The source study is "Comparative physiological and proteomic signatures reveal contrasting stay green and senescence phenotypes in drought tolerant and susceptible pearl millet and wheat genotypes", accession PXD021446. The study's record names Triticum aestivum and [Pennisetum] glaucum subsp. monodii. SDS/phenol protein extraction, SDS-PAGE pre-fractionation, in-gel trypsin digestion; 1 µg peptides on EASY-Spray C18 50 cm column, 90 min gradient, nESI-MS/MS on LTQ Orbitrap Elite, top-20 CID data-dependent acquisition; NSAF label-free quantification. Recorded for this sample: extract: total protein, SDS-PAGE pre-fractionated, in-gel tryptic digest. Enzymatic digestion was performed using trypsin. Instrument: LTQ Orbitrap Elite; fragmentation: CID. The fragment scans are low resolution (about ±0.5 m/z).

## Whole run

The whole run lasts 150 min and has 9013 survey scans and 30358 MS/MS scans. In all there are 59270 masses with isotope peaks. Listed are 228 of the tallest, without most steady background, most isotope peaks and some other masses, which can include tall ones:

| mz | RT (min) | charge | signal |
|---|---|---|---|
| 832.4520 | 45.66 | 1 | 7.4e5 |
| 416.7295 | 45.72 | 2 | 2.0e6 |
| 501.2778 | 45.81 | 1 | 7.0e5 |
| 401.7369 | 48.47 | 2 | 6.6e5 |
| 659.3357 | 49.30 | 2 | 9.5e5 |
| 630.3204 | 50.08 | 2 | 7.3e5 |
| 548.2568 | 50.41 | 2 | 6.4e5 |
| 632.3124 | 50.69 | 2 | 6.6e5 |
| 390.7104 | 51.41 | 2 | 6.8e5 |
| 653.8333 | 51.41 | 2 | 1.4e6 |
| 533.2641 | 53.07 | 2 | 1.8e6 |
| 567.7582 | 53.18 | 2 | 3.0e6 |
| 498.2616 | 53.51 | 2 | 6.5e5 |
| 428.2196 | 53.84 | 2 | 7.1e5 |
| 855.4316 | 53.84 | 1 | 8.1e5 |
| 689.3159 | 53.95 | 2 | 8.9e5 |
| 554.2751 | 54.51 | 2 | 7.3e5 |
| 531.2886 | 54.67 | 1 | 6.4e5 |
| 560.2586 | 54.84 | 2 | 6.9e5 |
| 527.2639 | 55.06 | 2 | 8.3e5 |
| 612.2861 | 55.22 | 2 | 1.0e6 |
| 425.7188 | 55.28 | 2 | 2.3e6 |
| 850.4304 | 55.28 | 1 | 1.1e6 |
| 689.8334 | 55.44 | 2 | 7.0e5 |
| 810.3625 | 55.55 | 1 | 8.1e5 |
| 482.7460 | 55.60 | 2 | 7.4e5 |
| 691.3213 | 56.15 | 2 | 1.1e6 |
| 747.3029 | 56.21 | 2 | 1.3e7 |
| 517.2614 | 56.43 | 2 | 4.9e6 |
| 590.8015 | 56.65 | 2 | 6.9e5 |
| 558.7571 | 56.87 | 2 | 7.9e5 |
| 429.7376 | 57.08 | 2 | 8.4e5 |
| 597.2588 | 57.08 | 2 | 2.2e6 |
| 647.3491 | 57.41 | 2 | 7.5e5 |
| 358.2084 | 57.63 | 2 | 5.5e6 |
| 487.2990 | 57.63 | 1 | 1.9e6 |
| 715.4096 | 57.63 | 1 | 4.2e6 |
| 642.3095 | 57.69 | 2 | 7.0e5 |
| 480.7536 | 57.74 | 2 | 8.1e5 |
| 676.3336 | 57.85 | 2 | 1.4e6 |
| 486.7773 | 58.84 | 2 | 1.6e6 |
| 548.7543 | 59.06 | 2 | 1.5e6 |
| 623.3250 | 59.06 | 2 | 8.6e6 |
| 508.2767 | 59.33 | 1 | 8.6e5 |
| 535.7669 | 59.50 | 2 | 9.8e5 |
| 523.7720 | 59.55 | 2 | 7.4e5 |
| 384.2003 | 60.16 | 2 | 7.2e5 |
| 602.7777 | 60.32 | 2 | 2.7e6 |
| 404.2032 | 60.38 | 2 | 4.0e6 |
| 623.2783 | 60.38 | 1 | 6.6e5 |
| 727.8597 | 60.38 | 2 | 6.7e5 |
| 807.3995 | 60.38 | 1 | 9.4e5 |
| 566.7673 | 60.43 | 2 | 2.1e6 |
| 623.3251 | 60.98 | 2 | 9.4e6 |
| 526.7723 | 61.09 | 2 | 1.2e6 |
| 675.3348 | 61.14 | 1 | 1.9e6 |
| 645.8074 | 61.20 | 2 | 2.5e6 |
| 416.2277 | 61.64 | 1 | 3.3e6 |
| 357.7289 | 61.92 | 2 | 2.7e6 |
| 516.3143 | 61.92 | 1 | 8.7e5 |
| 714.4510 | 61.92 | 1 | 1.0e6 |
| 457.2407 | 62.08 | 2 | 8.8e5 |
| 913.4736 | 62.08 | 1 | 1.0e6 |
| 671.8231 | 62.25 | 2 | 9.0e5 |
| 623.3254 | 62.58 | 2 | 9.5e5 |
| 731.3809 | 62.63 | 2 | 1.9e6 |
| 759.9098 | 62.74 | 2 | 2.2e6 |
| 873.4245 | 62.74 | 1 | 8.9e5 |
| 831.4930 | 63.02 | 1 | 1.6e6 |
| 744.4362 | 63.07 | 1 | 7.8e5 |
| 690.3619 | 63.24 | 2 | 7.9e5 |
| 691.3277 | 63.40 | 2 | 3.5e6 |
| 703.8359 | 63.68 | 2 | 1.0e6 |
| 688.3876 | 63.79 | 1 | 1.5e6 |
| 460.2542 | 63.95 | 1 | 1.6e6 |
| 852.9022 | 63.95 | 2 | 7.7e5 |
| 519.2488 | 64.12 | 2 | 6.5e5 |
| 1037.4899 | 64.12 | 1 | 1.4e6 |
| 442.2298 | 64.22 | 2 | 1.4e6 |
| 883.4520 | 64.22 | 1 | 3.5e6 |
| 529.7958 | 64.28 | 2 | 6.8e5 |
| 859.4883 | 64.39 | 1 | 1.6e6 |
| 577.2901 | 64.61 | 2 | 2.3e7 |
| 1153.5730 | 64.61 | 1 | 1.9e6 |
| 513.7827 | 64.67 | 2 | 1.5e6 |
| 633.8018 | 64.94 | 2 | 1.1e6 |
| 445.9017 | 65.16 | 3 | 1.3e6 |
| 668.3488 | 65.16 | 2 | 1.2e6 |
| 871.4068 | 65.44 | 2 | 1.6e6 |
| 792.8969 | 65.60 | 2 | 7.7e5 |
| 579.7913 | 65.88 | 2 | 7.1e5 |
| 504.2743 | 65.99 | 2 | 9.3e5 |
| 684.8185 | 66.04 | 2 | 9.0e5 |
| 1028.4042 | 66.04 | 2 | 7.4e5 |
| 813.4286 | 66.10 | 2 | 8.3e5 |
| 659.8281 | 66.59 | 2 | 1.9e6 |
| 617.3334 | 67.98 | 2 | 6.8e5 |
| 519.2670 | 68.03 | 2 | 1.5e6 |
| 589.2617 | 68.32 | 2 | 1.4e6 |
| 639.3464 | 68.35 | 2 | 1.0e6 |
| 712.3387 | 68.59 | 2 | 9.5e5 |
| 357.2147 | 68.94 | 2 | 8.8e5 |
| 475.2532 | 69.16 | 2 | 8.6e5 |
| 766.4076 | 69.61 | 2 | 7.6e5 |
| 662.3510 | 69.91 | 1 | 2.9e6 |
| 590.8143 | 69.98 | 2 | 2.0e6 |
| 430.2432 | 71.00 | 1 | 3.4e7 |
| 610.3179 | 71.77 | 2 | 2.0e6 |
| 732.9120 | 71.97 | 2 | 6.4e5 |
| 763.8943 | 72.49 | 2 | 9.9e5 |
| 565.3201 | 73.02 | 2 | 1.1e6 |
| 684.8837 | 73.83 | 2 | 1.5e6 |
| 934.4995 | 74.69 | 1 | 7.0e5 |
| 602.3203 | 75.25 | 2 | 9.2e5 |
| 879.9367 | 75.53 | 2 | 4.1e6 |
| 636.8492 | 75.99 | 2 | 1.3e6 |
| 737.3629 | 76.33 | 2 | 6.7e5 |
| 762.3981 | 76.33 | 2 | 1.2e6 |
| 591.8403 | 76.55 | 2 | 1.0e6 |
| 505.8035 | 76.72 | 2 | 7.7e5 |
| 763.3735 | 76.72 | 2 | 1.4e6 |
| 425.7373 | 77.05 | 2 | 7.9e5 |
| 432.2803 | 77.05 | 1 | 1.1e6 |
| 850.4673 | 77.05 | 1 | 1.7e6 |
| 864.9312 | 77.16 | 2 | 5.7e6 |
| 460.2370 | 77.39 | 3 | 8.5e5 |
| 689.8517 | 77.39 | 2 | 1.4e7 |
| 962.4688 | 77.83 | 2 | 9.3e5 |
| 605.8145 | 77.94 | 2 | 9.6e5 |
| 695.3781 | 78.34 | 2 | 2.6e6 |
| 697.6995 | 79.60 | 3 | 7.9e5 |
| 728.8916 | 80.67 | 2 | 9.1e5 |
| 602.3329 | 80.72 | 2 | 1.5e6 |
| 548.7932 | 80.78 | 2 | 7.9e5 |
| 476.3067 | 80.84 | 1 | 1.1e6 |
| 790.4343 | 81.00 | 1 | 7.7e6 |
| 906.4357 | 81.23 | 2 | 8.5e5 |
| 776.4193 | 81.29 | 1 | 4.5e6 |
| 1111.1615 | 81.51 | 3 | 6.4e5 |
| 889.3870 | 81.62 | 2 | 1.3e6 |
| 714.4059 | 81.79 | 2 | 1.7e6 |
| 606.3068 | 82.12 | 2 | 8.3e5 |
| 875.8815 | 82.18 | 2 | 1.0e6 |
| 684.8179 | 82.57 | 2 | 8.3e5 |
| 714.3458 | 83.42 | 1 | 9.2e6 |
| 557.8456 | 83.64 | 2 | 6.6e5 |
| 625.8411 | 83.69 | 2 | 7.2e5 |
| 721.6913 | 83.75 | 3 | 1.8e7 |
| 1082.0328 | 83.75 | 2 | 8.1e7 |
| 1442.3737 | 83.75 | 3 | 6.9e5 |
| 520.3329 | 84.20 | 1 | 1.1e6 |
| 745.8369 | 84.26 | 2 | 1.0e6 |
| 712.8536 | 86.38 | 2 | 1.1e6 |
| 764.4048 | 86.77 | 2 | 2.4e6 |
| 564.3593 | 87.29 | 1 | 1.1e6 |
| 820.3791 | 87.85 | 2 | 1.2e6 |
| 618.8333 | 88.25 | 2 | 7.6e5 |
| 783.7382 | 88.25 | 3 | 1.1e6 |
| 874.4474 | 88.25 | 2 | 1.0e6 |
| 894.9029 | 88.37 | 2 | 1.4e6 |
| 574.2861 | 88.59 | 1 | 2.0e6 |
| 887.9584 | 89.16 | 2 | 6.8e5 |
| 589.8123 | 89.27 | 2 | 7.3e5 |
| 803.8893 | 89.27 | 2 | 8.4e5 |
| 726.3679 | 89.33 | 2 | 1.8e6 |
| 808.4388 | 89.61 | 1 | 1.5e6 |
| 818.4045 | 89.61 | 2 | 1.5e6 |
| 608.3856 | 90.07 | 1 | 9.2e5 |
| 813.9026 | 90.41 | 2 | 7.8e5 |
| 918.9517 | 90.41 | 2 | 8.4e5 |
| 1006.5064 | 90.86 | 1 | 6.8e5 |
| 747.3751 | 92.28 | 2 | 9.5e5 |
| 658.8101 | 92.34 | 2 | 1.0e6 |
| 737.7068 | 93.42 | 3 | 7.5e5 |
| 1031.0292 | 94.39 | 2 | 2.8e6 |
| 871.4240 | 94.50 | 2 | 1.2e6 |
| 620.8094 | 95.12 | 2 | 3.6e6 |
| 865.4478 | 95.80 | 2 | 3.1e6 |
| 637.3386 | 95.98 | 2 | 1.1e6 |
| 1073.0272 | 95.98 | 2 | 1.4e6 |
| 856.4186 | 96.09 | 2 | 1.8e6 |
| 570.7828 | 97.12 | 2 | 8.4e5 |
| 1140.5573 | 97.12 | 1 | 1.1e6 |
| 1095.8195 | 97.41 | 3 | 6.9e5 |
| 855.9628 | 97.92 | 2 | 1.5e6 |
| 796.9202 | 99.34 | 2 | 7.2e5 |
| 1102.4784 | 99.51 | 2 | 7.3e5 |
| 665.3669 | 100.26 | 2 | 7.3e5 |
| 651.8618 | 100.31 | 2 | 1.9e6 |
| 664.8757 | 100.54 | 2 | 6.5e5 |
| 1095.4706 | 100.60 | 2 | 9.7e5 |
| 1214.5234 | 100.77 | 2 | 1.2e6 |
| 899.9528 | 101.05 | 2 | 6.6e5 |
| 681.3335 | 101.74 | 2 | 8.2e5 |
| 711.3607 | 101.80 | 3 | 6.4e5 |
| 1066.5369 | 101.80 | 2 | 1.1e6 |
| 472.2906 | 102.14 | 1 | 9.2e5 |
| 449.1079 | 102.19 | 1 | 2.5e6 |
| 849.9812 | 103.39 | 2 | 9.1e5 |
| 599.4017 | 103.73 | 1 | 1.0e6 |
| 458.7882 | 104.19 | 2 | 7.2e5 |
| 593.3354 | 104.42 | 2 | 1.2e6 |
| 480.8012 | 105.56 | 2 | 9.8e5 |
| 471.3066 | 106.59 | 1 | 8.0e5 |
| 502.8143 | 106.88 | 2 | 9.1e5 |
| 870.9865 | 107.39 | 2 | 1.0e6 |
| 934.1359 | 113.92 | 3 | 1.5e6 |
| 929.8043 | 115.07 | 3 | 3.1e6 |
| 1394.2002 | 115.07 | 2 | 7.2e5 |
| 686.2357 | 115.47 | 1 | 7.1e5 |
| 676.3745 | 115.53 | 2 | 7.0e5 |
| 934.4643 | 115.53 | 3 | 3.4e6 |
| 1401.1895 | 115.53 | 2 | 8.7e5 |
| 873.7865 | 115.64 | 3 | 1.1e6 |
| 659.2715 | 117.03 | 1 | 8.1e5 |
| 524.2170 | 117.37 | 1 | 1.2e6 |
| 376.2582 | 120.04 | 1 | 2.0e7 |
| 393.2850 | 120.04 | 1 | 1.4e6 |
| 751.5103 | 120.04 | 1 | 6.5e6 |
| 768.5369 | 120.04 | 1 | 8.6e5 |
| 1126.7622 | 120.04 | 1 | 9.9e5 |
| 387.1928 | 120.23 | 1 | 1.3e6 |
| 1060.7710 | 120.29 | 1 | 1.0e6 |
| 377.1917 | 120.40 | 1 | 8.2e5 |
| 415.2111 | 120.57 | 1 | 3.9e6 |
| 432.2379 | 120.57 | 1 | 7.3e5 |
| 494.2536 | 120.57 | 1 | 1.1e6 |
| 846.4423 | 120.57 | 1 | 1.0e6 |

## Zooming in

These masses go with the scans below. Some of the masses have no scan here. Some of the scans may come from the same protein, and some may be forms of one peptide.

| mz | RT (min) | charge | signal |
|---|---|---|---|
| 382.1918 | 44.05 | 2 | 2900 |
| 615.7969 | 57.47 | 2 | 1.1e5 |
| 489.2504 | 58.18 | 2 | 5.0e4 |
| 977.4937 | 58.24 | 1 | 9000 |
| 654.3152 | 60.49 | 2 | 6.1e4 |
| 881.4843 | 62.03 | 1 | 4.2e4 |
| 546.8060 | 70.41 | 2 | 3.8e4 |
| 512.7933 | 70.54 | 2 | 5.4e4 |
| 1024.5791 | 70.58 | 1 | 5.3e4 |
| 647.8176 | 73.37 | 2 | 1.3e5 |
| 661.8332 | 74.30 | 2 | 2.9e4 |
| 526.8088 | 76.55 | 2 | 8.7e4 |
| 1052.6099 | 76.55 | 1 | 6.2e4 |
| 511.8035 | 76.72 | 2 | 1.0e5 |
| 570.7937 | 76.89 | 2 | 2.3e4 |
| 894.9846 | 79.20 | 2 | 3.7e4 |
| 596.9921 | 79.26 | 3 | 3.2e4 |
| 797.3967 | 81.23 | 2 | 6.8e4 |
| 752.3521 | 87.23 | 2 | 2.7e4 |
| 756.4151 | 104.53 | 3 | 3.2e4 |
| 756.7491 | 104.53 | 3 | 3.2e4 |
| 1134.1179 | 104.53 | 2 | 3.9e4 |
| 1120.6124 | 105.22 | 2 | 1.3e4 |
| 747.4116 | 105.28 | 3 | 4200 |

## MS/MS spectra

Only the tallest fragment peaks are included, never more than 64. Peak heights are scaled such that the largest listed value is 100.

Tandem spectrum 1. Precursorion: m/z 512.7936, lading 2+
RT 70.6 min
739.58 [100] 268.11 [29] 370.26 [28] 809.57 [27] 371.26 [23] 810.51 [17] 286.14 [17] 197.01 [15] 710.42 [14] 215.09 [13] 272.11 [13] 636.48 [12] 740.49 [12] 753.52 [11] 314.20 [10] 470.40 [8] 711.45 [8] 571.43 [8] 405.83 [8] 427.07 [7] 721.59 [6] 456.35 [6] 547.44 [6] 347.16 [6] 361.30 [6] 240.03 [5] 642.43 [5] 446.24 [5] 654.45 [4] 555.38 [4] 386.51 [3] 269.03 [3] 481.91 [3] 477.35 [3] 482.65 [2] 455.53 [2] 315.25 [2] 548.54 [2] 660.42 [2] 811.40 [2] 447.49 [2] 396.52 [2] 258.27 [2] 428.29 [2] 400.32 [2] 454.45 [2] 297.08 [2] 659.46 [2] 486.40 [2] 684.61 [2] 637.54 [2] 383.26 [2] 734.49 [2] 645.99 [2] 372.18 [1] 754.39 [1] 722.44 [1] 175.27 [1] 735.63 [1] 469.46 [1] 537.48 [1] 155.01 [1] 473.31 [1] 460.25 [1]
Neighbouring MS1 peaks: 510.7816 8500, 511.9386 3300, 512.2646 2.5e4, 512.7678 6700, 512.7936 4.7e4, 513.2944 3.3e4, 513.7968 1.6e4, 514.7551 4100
Sequence: [Acetyl]-ATAPATVVPR 0.99
From: NADP-dependent oxidoreductase domain-containing protein (CAMPLR22A2D_LOCUS2716, A0A9R1EU16, Triticum aestivum)
Interpreted peaks: b2-H2O 197.01, b2 215.09, b3-H2O 268.11, y2 272.11, b3 286.14, y7(2+) 370.26, y3 371.26, y3 13C 372.18, y8(2+) 405.83, y9(2+) 456.35, y4 470.40, b6 555.38, y5 571.43, y6 642.43, b7 654.45, y7-H2O 721.59, y7 739.58, y7 13C 740.49, b8 753.52, b8 13C 754.39, y8 810.51, y8 13C 811.40

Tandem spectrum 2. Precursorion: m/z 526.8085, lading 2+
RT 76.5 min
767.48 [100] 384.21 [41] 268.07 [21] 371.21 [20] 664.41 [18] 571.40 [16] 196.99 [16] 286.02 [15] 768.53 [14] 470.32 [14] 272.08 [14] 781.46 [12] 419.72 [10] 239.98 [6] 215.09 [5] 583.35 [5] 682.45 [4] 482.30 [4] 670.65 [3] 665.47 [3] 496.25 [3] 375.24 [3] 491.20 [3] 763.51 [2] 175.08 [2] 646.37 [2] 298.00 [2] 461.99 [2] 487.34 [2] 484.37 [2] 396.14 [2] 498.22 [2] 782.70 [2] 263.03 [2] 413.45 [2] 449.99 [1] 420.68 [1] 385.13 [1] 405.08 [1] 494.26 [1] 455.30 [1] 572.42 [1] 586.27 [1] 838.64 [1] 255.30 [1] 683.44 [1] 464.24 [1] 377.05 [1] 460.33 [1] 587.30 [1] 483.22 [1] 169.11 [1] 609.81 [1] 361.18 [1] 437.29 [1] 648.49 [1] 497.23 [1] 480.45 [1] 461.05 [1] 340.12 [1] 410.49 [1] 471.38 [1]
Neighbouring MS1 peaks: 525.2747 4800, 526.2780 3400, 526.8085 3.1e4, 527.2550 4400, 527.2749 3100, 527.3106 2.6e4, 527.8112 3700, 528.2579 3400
Sequence: [Acetyl]-ATAPVTVVPR 0.99
From: a variant or close relative of NADP-dependent oxidoreductase domain-containing protein (CAMPLR22A2D_LOCUS2716, A0A9R1EU16, Triticum aestivum)
Interpreted peaks: y1 175.08, b2-H2O 196.99, b2 215.09, b3-H2O 268.07, y2 272.08, b3 286.02, y3 371.21, y7-H2O(2+) 375.24, y7(2+) 384.21, y8(2+) 419.72, y4 470.32, y4 13C 471.38, b5 482.30, b5 13C 483.22, y5 571.40, y5 13C 572.42, b6 583.35, b7-H2O 664.41, b7-H2O 13C 665.47, b7 682.45, b7 13C 683.44, b8-H2O 763.51, y7 767.48, y7 13C 768.53, b8 781.46

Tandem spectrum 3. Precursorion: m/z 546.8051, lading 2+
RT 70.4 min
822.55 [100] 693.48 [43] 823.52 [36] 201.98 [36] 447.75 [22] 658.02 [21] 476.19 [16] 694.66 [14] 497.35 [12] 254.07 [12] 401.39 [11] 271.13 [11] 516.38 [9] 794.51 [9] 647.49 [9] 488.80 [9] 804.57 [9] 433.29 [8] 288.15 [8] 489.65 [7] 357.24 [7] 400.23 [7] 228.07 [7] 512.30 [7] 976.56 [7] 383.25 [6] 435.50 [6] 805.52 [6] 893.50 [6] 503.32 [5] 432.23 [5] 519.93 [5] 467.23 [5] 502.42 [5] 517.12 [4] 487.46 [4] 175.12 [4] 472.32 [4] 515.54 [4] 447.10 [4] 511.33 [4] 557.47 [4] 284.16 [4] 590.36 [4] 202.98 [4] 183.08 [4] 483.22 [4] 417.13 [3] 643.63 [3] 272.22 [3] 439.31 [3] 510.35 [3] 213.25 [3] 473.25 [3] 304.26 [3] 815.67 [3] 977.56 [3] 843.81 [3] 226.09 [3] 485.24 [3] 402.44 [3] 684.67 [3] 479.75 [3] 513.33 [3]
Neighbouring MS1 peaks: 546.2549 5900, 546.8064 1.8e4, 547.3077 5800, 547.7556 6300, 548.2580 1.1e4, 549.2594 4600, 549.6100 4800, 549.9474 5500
Sequence: VK[Carbamyl]EYELLR 0.80 / [Carbamyl]-VKEYELLR 0.05
From: 60S ribosomal protein L11 (CFC21_034625, A0A9R1FW10, Triticum aestivum)
Interpreted peaks for the leading candidate: y1 175.12, b2-NH3 254.07, b2 271.13, y2 288.15, b3 400.23, y3 401.39, y3 13C 402.44, y7(2+) 497.35, y4-H2O 512.30, y5 693.48, y5 13C 694.66, y6-H2O 804.57, y6 822.55, y6 13C 823.52, y7-NH3 976.56, y7-NH3 13C 977.56

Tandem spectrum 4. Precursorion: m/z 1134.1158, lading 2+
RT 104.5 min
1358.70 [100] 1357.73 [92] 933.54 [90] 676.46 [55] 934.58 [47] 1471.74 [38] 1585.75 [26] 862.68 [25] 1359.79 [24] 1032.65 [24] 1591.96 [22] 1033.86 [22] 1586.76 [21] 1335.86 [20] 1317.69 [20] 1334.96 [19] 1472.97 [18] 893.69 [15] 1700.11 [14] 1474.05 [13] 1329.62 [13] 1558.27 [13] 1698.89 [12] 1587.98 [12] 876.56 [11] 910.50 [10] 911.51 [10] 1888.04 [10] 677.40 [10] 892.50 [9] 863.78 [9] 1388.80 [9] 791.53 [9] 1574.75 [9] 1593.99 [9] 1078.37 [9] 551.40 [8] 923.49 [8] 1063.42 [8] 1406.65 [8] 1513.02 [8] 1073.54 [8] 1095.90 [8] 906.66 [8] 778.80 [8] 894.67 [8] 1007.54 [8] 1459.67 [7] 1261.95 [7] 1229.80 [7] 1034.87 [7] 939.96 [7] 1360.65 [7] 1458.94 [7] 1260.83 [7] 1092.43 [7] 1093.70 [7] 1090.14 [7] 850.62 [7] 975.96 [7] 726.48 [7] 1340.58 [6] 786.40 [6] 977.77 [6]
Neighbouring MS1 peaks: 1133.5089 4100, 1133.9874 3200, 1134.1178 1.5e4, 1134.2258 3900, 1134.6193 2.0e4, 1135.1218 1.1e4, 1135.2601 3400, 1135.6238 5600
Sequence: AIGVDLLNNPDLVAADPVVSFK 0.99
From: chitinase (LOC123169733, A0A3B5ZXC3, Triticum aestivum)
Interpreted peaks: b6-H2O 551.40, y6 676.46, y6 13C 677.40, y7 791.53, y8 862.68, y8 13C 863.78, b9-H2O 892.50, b9-NH3 893.69, b9-NH3 13C 894.67, y17(2+) 906.66, b9 910.50, y9 933.54, y9 13C 934.58, b10 1007.54, y10 1032.65, y12 1260.83, b13-NH3 1317.69, b13 1334.96, y13 1357.73, b14-NH3 1388.80, b15-H2O 1458.94, b15-NH3 1459.67, y14 1471.74, b16-NH3 1574.75, y15 1585.75, y15 13C 1586.76, b16 1591.96, y16 1698.89

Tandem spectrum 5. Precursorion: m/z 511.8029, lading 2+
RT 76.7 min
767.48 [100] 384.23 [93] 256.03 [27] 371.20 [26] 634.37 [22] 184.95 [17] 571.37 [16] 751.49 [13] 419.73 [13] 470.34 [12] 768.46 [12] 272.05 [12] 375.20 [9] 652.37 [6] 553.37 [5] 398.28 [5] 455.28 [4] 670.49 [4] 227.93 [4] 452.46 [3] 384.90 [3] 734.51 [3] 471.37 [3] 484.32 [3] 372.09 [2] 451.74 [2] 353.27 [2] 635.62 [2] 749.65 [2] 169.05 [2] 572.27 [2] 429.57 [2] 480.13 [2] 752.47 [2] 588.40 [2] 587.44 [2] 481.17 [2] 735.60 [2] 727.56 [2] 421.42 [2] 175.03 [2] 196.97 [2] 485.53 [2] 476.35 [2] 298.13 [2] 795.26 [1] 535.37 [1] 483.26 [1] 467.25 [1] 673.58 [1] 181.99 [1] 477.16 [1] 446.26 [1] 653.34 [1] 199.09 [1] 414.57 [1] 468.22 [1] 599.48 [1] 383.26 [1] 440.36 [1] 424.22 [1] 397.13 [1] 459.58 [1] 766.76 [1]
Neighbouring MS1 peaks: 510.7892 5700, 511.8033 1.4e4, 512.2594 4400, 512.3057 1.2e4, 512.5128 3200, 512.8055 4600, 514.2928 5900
Sequence: [Acetyl]-AAAPVTVVPR 0.99
From: a variant or close relative of NADP-dependent oxidoreductase domain-containing protein (CAMPLR22A2D_LOCUS2716, A0A9R1EU16, Triticum aestivum)
Interpreted peaks: b2 184.95, b3 256.03, y2 272.05, y3 371.20, y3 13C 372.09, y7-H2O(2+) 375.20, y7(2+) 384.23, y8(2+) 419.73, y9(2+) 455.28, y4 470.34, y4 13C 471.37, y5 571.37, y5 13C 572.27, b7-H2O 634.37, b7 652.37, b7 13C 653.34, y6 670.49, b8 751.49, b8 13C 752.47, y7 767.48, y7 13C 768.46

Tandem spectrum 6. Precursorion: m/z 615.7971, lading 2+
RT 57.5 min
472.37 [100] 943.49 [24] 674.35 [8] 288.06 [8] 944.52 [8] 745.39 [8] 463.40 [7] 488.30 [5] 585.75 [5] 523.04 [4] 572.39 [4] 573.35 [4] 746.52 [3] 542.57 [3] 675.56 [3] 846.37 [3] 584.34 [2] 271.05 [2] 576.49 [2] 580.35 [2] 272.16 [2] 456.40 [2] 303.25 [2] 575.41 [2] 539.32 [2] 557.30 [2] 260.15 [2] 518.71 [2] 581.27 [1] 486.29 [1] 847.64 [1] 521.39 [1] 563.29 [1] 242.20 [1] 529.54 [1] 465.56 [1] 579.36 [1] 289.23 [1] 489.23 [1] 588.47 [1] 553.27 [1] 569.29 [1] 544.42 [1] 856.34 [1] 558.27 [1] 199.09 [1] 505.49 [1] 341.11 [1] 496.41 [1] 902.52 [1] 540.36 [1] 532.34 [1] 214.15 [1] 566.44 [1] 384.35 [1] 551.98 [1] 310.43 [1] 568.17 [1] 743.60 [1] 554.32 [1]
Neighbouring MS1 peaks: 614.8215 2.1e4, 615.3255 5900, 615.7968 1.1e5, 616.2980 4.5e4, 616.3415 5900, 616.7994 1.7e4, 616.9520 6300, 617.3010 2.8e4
Sequence: WTPTAADNAAGR 0.99
From: chitinase (LOC123169733, A0A3B5ZXC3, Triticum aestivum)
Interpreted peaks: b2 288.06, y10-H2O(2+) 463.40, y10(2+) 472.37, y5 488.30, y5 13C 489.23, y11(2+) 523.04, y7 674.35, y8 745.39, y8 13C 746.52, y9 846.37, y10 943.49, y10 13C 944.52

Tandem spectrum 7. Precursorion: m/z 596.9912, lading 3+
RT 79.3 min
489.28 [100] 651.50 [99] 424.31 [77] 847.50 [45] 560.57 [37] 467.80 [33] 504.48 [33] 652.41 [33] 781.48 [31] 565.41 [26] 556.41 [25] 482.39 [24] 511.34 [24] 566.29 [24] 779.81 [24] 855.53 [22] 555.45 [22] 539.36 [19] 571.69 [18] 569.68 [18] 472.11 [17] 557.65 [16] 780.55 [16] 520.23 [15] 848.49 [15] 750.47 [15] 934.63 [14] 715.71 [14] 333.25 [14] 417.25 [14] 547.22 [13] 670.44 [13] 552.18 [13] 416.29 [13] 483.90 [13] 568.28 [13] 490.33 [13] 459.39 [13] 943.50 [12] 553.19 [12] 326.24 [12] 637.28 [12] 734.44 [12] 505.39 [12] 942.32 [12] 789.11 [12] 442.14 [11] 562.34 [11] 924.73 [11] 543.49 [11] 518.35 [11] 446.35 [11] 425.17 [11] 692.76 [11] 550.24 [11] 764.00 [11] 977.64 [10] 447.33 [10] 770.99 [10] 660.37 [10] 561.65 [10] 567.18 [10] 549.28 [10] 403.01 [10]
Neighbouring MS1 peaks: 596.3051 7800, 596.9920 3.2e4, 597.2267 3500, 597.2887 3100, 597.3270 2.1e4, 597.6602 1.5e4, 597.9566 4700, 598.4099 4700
Sequence: VLEQLSGQSPVFSK[Carbamyl]AR 0.90
From: 60S ribosomal protein L11 (CFC21_034625, A0A9R1FW10, Triticum aestivum)
Interpreted peaks: y3 417.25, y7(2+) 424.31, y8(2+) 467.80, b9(2+) 472.11, y4 504.48, y4 13C 505.39, y10(2+) 560.57, b5-H2O 565.41, y5 651.50, y5 13C 652.41, y12(2+) 660.37, b6 670.44, y6 750.47, y14(2+) 789.11, y7 847.50, y7 13C 848.49, b8 855.53, y8 934.63

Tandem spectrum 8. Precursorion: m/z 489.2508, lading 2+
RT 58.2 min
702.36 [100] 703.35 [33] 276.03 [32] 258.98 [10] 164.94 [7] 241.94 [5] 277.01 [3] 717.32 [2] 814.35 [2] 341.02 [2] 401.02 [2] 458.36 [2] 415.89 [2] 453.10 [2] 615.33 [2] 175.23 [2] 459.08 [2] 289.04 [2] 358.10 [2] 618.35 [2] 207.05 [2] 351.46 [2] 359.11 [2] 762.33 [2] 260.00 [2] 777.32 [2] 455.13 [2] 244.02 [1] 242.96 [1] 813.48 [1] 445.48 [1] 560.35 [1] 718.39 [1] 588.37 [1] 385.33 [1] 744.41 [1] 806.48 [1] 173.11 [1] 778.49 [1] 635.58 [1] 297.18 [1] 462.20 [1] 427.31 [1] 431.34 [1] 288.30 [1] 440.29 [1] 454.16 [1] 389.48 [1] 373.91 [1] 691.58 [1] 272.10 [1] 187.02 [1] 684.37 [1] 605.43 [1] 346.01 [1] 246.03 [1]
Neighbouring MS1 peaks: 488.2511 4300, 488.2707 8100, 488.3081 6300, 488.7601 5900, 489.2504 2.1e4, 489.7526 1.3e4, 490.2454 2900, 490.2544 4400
Sequence: FQPESLEK 0.99
From: NADP-dependent oxidoreductase domain-containing protein (CAMPLR22A2D_LOCUS2716, A0A9R1EU16, Triticum aestivum)
Interpreted peaks: b2-NH3 258.98, y2 or b2 276.03, y7(2+) 415.89, y4-H2O 458.36, y6 702.36, y6 13C 703.35, b7-NH3 814.35

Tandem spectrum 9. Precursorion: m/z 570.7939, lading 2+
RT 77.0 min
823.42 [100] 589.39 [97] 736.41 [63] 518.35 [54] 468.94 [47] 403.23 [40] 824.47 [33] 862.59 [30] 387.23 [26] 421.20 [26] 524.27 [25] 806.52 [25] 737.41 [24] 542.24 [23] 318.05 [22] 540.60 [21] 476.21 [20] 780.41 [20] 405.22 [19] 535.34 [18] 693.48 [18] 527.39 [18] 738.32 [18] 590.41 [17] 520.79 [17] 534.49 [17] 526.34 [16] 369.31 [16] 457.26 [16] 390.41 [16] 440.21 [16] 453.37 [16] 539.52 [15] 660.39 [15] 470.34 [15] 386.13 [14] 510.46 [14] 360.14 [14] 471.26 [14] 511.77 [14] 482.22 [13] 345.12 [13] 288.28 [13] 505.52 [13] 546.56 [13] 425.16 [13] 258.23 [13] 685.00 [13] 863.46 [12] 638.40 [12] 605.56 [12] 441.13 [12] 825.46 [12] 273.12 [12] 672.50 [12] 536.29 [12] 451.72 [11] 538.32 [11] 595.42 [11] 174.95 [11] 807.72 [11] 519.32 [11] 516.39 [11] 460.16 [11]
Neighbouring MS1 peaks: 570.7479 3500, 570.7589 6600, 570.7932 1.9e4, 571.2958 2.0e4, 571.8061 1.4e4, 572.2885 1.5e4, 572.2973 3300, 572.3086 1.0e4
Sequence: FGISFADGK[Carbamyl]R 0.90
From: NADP-dependent oxidoreductase domain-containing protein (CAMPLR22A2D_LOCUS2716, A0A9R1EU16, Triticum aestivum)
Interpreted peaks: b3 318.05, b4-H2O 387.23, y3 403.23, b4 405.22, y8(2+) 468.94, y4 518.35, y4 13C 519.32, y5 589.39, y5 13C 590.41, y6 736.41, y6 13C 737.41, y7 823.42, y7 13C 824.47

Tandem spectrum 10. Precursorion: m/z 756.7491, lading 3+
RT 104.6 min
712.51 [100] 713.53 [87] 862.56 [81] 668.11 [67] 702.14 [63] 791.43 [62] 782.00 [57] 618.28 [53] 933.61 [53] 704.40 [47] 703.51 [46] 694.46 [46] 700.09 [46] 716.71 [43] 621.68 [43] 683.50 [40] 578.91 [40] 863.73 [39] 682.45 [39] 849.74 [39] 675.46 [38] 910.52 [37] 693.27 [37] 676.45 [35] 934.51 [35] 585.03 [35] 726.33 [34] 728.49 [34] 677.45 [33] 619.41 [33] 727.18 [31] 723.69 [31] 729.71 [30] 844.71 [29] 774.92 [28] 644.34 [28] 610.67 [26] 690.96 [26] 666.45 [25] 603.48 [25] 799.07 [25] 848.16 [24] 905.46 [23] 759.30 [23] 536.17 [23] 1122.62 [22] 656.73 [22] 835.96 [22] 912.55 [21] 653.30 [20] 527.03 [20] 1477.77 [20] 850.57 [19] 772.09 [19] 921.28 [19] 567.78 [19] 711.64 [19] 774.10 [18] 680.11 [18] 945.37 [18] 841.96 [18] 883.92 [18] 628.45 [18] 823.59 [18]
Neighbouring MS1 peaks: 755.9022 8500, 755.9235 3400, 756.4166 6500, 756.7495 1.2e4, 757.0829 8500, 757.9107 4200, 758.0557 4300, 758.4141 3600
Sequence: AIGVDLLNNPDLVAADPVVSFK selected as M+1 0.90
From: chitinase (LOC123169733, A0A3B5ZXC3, Triticum aestivum)
Interpreted peaks: b12(2+) 618.28, b13(2+) 668.11, y6 676.45, b7 682.45, b14-H2O(2+) 694.46, b14(2+) 703.51, y7 791.43, b17-H2O(2+) 835.96, y8 862.56, y8 13C 863.73, b9 910.52, y9 933.61, y9 13C 934.51, b11 1122.62

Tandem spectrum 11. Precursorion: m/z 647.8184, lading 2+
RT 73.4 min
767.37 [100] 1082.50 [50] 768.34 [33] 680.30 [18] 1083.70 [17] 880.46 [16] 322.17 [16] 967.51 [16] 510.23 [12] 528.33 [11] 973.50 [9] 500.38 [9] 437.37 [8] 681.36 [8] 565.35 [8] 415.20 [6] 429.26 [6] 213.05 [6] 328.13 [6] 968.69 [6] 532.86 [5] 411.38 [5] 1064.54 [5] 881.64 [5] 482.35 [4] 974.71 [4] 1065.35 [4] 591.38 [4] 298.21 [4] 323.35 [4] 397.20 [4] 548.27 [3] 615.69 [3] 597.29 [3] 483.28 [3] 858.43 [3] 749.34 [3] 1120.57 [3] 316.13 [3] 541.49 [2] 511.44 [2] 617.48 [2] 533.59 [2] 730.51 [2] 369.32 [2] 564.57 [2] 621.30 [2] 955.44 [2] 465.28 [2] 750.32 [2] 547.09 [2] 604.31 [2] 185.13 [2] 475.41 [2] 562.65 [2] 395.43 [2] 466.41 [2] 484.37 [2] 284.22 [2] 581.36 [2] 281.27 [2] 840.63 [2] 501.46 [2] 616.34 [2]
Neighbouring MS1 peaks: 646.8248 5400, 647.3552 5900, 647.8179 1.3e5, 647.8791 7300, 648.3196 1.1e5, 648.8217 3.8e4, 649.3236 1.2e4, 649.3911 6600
Sequence: LVDSLSDQDFR 0.99
From: NADP-dependent oxidoreductase domain-containing protein (CAMPLR22A2D_LOCUS2716, A0A9R1EU16, Triticum aestivum)
Interpreted peaks: b2 213.05, y2 322.17, b3 328.13, b4-H2O 397.20, b4 415.20, y3 437.37, a5 500.38, b5-H2O 510.23, b5 528.33, y4-NH3 548.27, y4 565.35, y10(2+) 591.38, b6-H2O 597.29, y5 680.30, y5 13C 681.36, b7 730.51, y6-H2O 749.34, y6 767.37, y6 13C 768.34, b8 858.43, y7 880.46, y7 13C 881.64, b9-H2O 955.44, y8 967.51, y8 13C 968.69, b9 973.50, y9-H2O 1064.54, y9 1082.50, b10 1120.57

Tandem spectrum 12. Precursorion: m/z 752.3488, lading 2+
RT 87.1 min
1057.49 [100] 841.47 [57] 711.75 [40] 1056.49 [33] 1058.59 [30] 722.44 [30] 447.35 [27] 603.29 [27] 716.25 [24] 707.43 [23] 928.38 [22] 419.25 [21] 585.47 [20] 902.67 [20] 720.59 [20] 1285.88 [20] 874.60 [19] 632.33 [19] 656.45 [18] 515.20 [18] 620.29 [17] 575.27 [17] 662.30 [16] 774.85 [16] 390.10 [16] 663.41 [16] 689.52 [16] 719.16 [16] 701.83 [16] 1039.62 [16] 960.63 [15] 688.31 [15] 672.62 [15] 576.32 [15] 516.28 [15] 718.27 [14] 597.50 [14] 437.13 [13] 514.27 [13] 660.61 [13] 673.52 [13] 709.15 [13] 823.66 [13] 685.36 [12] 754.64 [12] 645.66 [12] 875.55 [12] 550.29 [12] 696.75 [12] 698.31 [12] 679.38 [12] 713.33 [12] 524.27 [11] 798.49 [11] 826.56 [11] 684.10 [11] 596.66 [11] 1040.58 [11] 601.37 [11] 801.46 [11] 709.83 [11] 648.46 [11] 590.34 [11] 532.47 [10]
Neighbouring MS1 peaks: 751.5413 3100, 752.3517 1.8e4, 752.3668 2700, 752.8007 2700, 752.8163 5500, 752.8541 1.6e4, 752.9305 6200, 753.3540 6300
Sequence: ESETPPLSSWK[Carbamyl]AE 0.85
From: NADP-dependent oxidoreductase domain-containing protein (CAMPLR22A2D_LOCUS2716, A0A9R1EU16, Triticum aestivum)
Interpreted peaks: y3 390.10, a4 419.25, b4 447.35, b8 841.47, b9 928.38, y8 960.63, y9 1057.49, y9 13C 1058.59

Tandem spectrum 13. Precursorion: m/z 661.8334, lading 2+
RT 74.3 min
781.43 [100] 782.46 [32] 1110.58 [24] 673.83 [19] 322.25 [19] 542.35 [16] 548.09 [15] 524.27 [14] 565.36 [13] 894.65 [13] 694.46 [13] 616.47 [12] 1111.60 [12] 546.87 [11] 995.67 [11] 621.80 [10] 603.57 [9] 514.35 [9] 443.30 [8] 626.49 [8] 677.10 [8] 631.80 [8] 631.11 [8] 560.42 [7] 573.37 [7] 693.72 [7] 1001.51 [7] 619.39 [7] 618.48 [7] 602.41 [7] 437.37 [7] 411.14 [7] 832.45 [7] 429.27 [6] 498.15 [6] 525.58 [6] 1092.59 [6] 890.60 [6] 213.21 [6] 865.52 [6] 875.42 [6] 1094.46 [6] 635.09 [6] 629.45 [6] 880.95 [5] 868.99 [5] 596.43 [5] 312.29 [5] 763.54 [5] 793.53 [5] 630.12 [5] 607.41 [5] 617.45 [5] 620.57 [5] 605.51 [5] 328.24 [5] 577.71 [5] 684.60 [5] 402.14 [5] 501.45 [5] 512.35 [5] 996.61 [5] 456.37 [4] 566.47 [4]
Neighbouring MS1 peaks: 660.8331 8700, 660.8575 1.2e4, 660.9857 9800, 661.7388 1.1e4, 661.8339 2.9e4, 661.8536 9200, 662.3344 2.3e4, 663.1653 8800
Sequence: LVDTLSEQDFR 0.99
From: a variant or close relative of NADP-dependent oxidoreductase domain-containing protein (CAMPLR22A2D_LOCUS2716, A0A9R1EU16, Triticum aestivum)
Interpreted peaks: b2 213.21, y2 322.25, b3 328.24, b4 429.27, y3 437.37, b5 542.35, y9-H2O(2+) 546.87, y4 565.36, y4 13C 566.47, y10(2+) 605.51, b6 629.45, y5 694.46, y6 781.43, y6 13C 782.46, y7 894.65, y8 995.67, y8 13C 996.61, b9 1001.51, y9-H2O 1092.59, y9 1110.58, y9 13C 1111.60

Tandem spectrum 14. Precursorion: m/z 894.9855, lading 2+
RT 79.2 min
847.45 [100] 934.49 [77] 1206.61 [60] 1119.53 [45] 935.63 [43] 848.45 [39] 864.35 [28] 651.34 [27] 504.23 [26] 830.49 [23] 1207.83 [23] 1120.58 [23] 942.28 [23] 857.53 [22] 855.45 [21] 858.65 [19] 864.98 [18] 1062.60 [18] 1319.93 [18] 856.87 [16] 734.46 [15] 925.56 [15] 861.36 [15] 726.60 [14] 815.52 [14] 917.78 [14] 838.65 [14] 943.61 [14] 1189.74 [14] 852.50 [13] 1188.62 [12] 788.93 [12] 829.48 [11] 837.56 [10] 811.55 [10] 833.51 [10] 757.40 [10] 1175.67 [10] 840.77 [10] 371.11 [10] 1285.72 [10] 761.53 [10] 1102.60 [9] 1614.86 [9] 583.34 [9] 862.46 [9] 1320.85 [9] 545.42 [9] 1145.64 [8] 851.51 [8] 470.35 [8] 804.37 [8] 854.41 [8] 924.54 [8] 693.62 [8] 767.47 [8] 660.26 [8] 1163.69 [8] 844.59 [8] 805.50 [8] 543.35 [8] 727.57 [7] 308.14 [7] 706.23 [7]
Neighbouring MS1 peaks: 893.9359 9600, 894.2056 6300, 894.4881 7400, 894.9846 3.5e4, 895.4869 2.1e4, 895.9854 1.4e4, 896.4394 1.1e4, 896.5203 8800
Same neutral mass as scan 7, in a different charge state and at about the same time. Shared peaks include that scan's b8, y4, y5, y7, y8, y12(2+) and y14(2+).
Sequence: VLEQLSGQSPVFSK[Carbamyl]AR 0.90
From: 60S ribosomal protein L11 (CFC21_034625, A0A9R1FW10, Triticum aestivum)
Interpreted peaks: b4 470.35, y4 504.23, b5 583.34, y5 651.34, y12(2+) 660.26, y14(2+) 788.93, y7-H2O 829.48, y7-NH3 830.49, y7 847.45, y7 13C 848.45, b8 855.45, b9-H2O 924.54, y8 934.49, y8 13C 935.63, y9 1062.60, y10-NH3 1102.60, y10 1119.53, y11-H2O 1188.62, y11 1206.61, b12 1285.72, b15 1614.86

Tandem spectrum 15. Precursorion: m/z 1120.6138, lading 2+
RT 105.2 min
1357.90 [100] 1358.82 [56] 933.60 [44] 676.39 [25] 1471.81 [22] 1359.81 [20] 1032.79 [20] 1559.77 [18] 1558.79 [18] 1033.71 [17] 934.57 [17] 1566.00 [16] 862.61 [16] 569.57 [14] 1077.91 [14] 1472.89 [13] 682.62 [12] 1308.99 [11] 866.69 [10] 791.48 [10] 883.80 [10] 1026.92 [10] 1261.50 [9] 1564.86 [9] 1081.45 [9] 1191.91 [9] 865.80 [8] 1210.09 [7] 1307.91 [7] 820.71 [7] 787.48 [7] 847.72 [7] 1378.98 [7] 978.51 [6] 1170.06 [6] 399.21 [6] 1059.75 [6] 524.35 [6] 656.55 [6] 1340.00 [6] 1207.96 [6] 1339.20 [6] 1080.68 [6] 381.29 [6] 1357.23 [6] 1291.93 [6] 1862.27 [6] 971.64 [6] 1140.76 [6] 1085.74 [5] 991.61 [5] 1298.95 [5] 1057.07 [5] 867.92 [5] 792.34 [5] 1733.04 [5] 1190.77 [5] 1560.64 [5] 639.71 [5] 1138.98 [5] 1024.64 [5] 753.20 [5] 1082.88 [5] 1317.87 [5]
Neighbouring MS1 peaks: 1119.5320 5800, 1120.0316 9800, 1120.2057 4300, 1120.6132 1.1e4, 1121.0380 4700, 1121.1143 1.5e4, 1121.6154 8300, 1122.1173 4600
Sequence: AIGVDLLSNPDLVAADPVVSFK 0.90
From: a variant or close relative of chitinase (LOC123169733, A0A3B5ZXC3, Triticum aestivum)
Interpreted peaks: y3 381.29, b6 569.57, y6 676.39, b7 682.62, y7 791.48, y7 13C 792.34, y8 862.61, b9-H2O 865.80, b9-NH3 866.69, b9 883.80, y9 933.60, y9 13C 934.57, y10 1032.79, b12-H2O 1190.77, b12-NH3 1191.91, b13 1307.91, y13-H2O 1340.00, y13 1357.90, y13 13C 1358.82, b14 1378.98, y14 1471.81, y14 13C 1472.89, y15 1558.79, y15 13C 1559.77, b16 1564.86, a18 1733.04

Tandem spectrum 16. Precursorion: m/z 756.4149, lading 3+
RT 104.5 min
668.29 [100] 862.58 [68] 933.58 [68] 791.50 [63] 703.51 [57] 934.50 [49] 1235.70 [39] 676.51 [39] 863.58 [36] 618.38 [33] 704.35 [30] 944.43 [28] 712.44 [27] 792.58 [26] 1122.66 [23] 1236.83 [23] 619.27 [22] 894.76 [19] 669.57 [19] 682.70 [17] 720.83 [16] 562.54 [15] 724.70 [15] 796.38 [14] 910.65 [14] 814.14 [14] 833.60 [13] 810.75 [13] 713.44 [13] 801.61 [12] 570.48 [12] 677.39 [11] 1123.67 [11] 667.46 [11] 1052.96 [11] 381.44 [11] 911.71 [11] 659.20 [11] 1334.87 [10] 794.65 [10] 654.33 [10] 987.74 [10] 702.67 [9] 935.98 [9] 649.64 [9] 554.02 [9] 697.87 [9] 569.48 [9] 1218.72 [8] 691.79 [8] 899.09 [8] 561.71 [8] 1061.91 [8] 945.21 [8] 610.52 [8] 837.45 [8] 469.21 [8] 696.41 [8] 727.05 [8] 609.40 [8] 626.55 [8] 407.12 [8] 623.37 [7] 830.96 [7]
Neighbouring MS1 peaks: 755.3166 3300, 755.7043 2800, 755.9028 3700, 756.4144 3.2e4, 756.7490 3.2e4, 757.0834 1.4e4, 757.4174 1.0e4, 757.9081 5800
Same neutral mass as scan 4, at another charge and at about the same time. The peaks in common include that scan's b9, b13, y6, y7, y8 and y9.
Sequence: AIGVDLLNNPDLVAADPVVSFK 0.99
From: chitinase (LOC123169733, A0A3B5ZXC3, Triticum aestivum)
Interpreted peaks: b6 569.48, b12-H2O(2+) 609.40, b12(2+) 618.38, b13(2+) 668.29, y6 676.51, y6 13C 677.39, b14(2+) 703.51, y7 791.50, y7 13C 792.58, y8 862.58, y8 13C 863.58, b18(2+) 894.76, b9 910.65, y9 933.58, y9 13C 934.50, b19(2+) 944.43, b20(2+) 987.74, b11 1122.66, b11 13C 1123.67, b12-NH3 1218.72, b12 1235.70, b12 13C 1236.83, b13 1334.87

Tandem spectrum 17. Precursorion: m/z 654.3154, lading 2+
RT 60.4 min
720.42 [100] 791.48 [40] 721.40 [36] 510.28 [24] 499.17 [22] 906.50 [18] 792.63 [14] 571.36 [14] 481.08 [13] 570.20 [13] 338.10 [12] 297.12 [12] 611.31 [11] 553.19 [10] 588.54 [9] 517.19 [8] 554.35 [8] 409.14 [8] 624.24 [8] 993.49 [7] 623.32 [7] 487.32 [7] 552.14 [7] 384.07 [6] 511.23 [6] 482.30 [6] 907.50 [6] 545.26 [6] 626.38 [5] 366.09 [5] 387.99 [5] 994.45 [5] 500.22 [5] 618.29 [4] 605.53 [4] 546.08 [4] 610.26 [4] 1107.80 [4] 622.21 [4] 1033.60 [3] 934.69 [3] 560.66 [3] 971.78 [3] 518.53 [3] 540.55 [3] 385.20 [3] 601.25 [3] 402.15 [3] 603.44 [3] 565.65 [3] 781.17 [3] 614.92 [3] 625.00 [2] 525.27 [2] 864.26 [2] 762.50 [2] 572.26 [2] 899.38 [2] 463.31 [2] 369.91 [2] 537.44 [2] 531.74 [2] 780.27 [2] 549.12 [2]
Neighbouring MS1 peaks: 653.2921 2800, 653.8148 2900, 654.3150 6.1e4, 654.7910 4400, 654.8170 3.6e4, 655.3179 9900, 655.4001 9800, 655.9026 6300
Sequence: EANSDAPITAYR 0.99
From: Uncharacterized protein (CFC21_023114, A0A9R1EDJ6, Triticum aestivum)
Interpreted peaks: b3-H2O 297.12, y2 338.10, b4-H2O 384.07, b4 402.15, y3 409.14, b5-H2O 499.17, y4 510.28, y4 13C 511.23, b5 517.19, b6-H2O 570.20, y5 623.32, y6 720.42, y6 13C 721.40, b8-H2O 780.27, y7 791.48, y7 13C 792.63, b9 899.38, y8 906.50, y8 13C 907.50, y9 993.49, y9 13C 994.45

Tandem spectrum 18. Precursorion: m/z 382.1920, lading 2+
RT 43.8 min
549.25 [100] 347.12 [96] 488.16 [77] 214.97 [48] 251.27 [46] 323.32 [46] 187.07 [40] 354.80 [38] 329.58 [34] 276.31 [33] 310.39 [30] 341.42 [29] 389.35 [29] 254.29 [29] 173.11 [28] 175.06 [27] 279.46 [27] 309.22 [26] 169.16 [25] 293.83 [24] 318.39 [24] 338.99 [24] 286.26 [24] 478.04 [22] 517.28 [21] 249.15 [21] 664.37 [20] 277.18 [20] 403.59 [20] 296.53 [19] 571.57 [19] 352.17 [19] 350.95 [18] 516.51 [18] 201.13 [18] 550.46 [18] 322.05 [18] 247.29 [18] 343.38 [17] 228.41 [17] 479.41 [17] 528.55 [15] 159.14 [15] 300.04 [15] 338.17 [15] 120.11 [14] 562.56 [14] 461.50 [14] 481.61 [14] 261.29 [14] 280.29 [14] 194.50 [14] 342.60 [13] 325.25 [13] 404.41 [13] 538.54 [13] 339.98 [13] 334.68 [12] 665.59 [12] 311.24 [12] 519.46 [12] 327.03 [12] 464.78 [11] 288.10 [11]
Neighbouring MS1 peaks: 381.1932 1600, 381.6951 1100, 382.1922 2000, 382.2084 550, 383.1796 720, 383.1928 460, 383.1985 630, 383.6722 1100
Sequence: VDAMATR 0.99
From: NADP-dependent oxidoreductase domain-containing protein (CAMPLR22A2D_LOCUS2716, A0A9R1EU16, Triticum aestivum)
Interpreted peaks: y1 175.06, a2 187.07, b2 214.97, y2 276.31, b3 286.26, y3 347.12, y4 478.04, b5 488.16, y5 549.25, y6 664.37

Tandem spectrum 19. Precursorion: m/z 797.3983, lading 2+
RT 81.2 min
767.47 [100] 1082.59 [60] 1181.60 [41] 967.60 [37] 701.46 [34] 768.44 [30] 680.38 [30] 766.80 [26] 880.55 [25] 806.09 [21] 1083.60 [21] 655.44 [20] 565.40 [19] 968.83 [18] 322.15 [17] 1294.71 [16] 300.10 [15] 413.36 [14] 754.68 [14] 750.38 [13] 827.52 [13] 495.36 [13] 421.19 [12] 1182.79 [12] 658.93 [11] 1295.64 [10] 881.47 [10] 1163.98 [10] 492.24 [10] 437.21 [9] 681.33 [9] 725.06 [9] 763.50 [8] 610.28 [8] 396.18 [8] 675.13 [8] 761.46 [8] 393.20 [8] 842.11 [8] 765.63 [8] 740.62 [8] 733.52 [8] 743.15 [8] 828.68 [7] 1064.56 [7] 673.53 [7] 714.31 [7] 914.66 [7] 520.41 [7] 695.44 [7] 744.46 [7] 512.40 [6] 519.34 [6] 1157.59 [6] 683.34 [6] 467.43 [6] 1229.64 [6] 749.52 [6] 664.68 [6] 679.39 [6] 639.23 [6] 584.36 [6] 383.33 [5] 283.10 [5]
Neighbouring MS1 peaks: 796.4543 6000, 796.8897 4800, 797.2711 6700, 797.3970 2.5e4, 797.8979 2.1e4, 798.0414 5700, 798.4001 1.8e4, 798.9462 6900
Sequence: unassigned

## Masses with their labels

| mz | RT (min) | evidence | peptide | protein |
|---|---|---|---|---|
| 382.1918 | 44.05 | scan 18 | VDAMATR | NADP-dependent oxidoreductase domain-containing protein (A0A9R1EU16) |
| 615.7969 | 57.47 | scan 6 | WTPTAADNAAGR | chitinase (A0A3B5ZXC3) |
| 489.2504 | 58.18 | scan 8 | FQPESLEK | NADP-dependent oxidoreductase domain-containing protein (A0A9R1EU16) |
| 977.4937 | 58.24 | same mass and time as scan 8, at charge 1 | FQPESLEK | NADP-dependent oxidoreductase domain-containing protein (A0A9R1EU16) |
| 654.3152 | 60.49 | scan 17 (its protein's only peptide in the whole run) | EANSDAPITAYR | Uncharacterized protein (A0A9R1EDJ6) (rests on one peptide) |
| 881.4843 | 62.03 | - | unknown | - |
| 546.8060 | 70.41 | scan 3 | VK[Carbamyl]EYELLR (site uncertain) | 60S ribosomal protein L11 (A0A9R1FW10) |
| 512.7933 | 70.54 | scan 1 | [Acetyl]-ATAPATVVPR | NADP-dependent oxidoreductase domain-containing protein (A0A9R1EU16) |
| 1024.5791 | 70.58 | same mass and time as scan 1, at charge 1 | [Acetyl]-ATAPATVVPR | NADP-dependent oxidoreductase domain-containing protein (A0A9R1EU16) |
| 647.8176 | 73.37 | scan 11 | LVDSLSDQDFR | NADP-dependent oxidoreductase domain-containing protein (A0A9R1EU16) |
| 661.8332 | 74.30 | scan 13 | LVDTLSEQDFR | a variant or close relative of NADP-dependent oxidoreductase domain-containing protein (A0A9R1EU16) |
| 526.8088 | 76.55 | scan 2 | [Acetyl]-ATAPVTVVPR | a variant or close relative of NADP-dependent oxidoreductase domain-containing protein (A0A9R1EU16) |
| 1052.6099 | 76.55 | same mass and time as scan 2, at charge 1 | [Acetyl]-ATAPVTVVPR | a variant or close relative of NADP-dependent oxidoreductase domain-containing protein (A0A9R1EU16) |
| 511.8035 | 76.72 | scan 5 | [Acetyl]-AAAPVTVVPR | a variant or close relative of NADP-dependent oxidoreductase domain-containing protein (A0A9R1EU16) |
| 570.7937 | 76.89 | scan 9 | FGISFADGK[Carbamyl]R | NADP-dependent oxidoreductase domain-containing protein (A0A9R1EU16) |
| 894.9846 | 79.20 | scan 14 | VLEQLSGQSPVFSK[Carbamyl]AR | 60S ribosomal protein L11 (A0A9R1FW10) |
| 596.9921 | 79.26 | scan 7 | VLEQLSGQSPVFSK[Carbamyl]AR | 60S ribosomal protein L11 (A0A9R1FW10) |
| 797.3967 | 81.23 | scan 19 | unknown | - |
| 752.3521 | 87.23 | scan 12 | ESETPPLSSWK[Carbamyl]AE | NADP-dependent oxidoreductase domain-containing protein (A0A9R1EU16) |
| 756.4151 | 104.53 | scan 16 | AIGVDLLNNPDLVAADPVVSFK | chitinase (A0A3B5ZXC3) |
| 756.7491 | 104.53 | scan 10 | AIGVDLLNNPDLVAADPVVSFK selected as M+1 | chitinase (A0A3B5ZXC3) |
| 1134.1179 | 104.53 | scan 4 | AIGVDLLNNPDLVAADPVVSFK | chitinase (A0A3B5ZXC3) |
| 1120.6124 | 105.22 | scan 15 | AIGVDLLSNPDLVAADPVVSFK | a variant or close relative of chitinase (A0A3B5ZXC3) |
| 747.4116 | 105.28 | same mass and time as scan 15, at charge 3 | AIGVDLLSNPDLVAADPVVSFK | a variant or close relative of chitinase (A0A3B5ZXC3) |

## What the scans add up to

- Scans 1, 2, 5, 8, 9, 11, 12, 13 and 18: 9 peptides of NADP-dependent oxidoreductase domain-containing protein (CAMPLR22A2D_LOCUS2716, A0A9R1EU16, Triticum aestivum) or of its close relatives.
- Scans 3, 7 and 14: 2 peptides of 60S ribosomal protein L11 (CFC21_034625, A0A9R1FW10, Triticum aestivum). These scans cover residues 38-53 and 88-95 of its 180 residues.
- Scans 4, 6, 10, 15 and 16: 3 peptides of chitinase (LOC123169733, A0A3B5ZXC3, Triticum aestivum) or of its close relatives.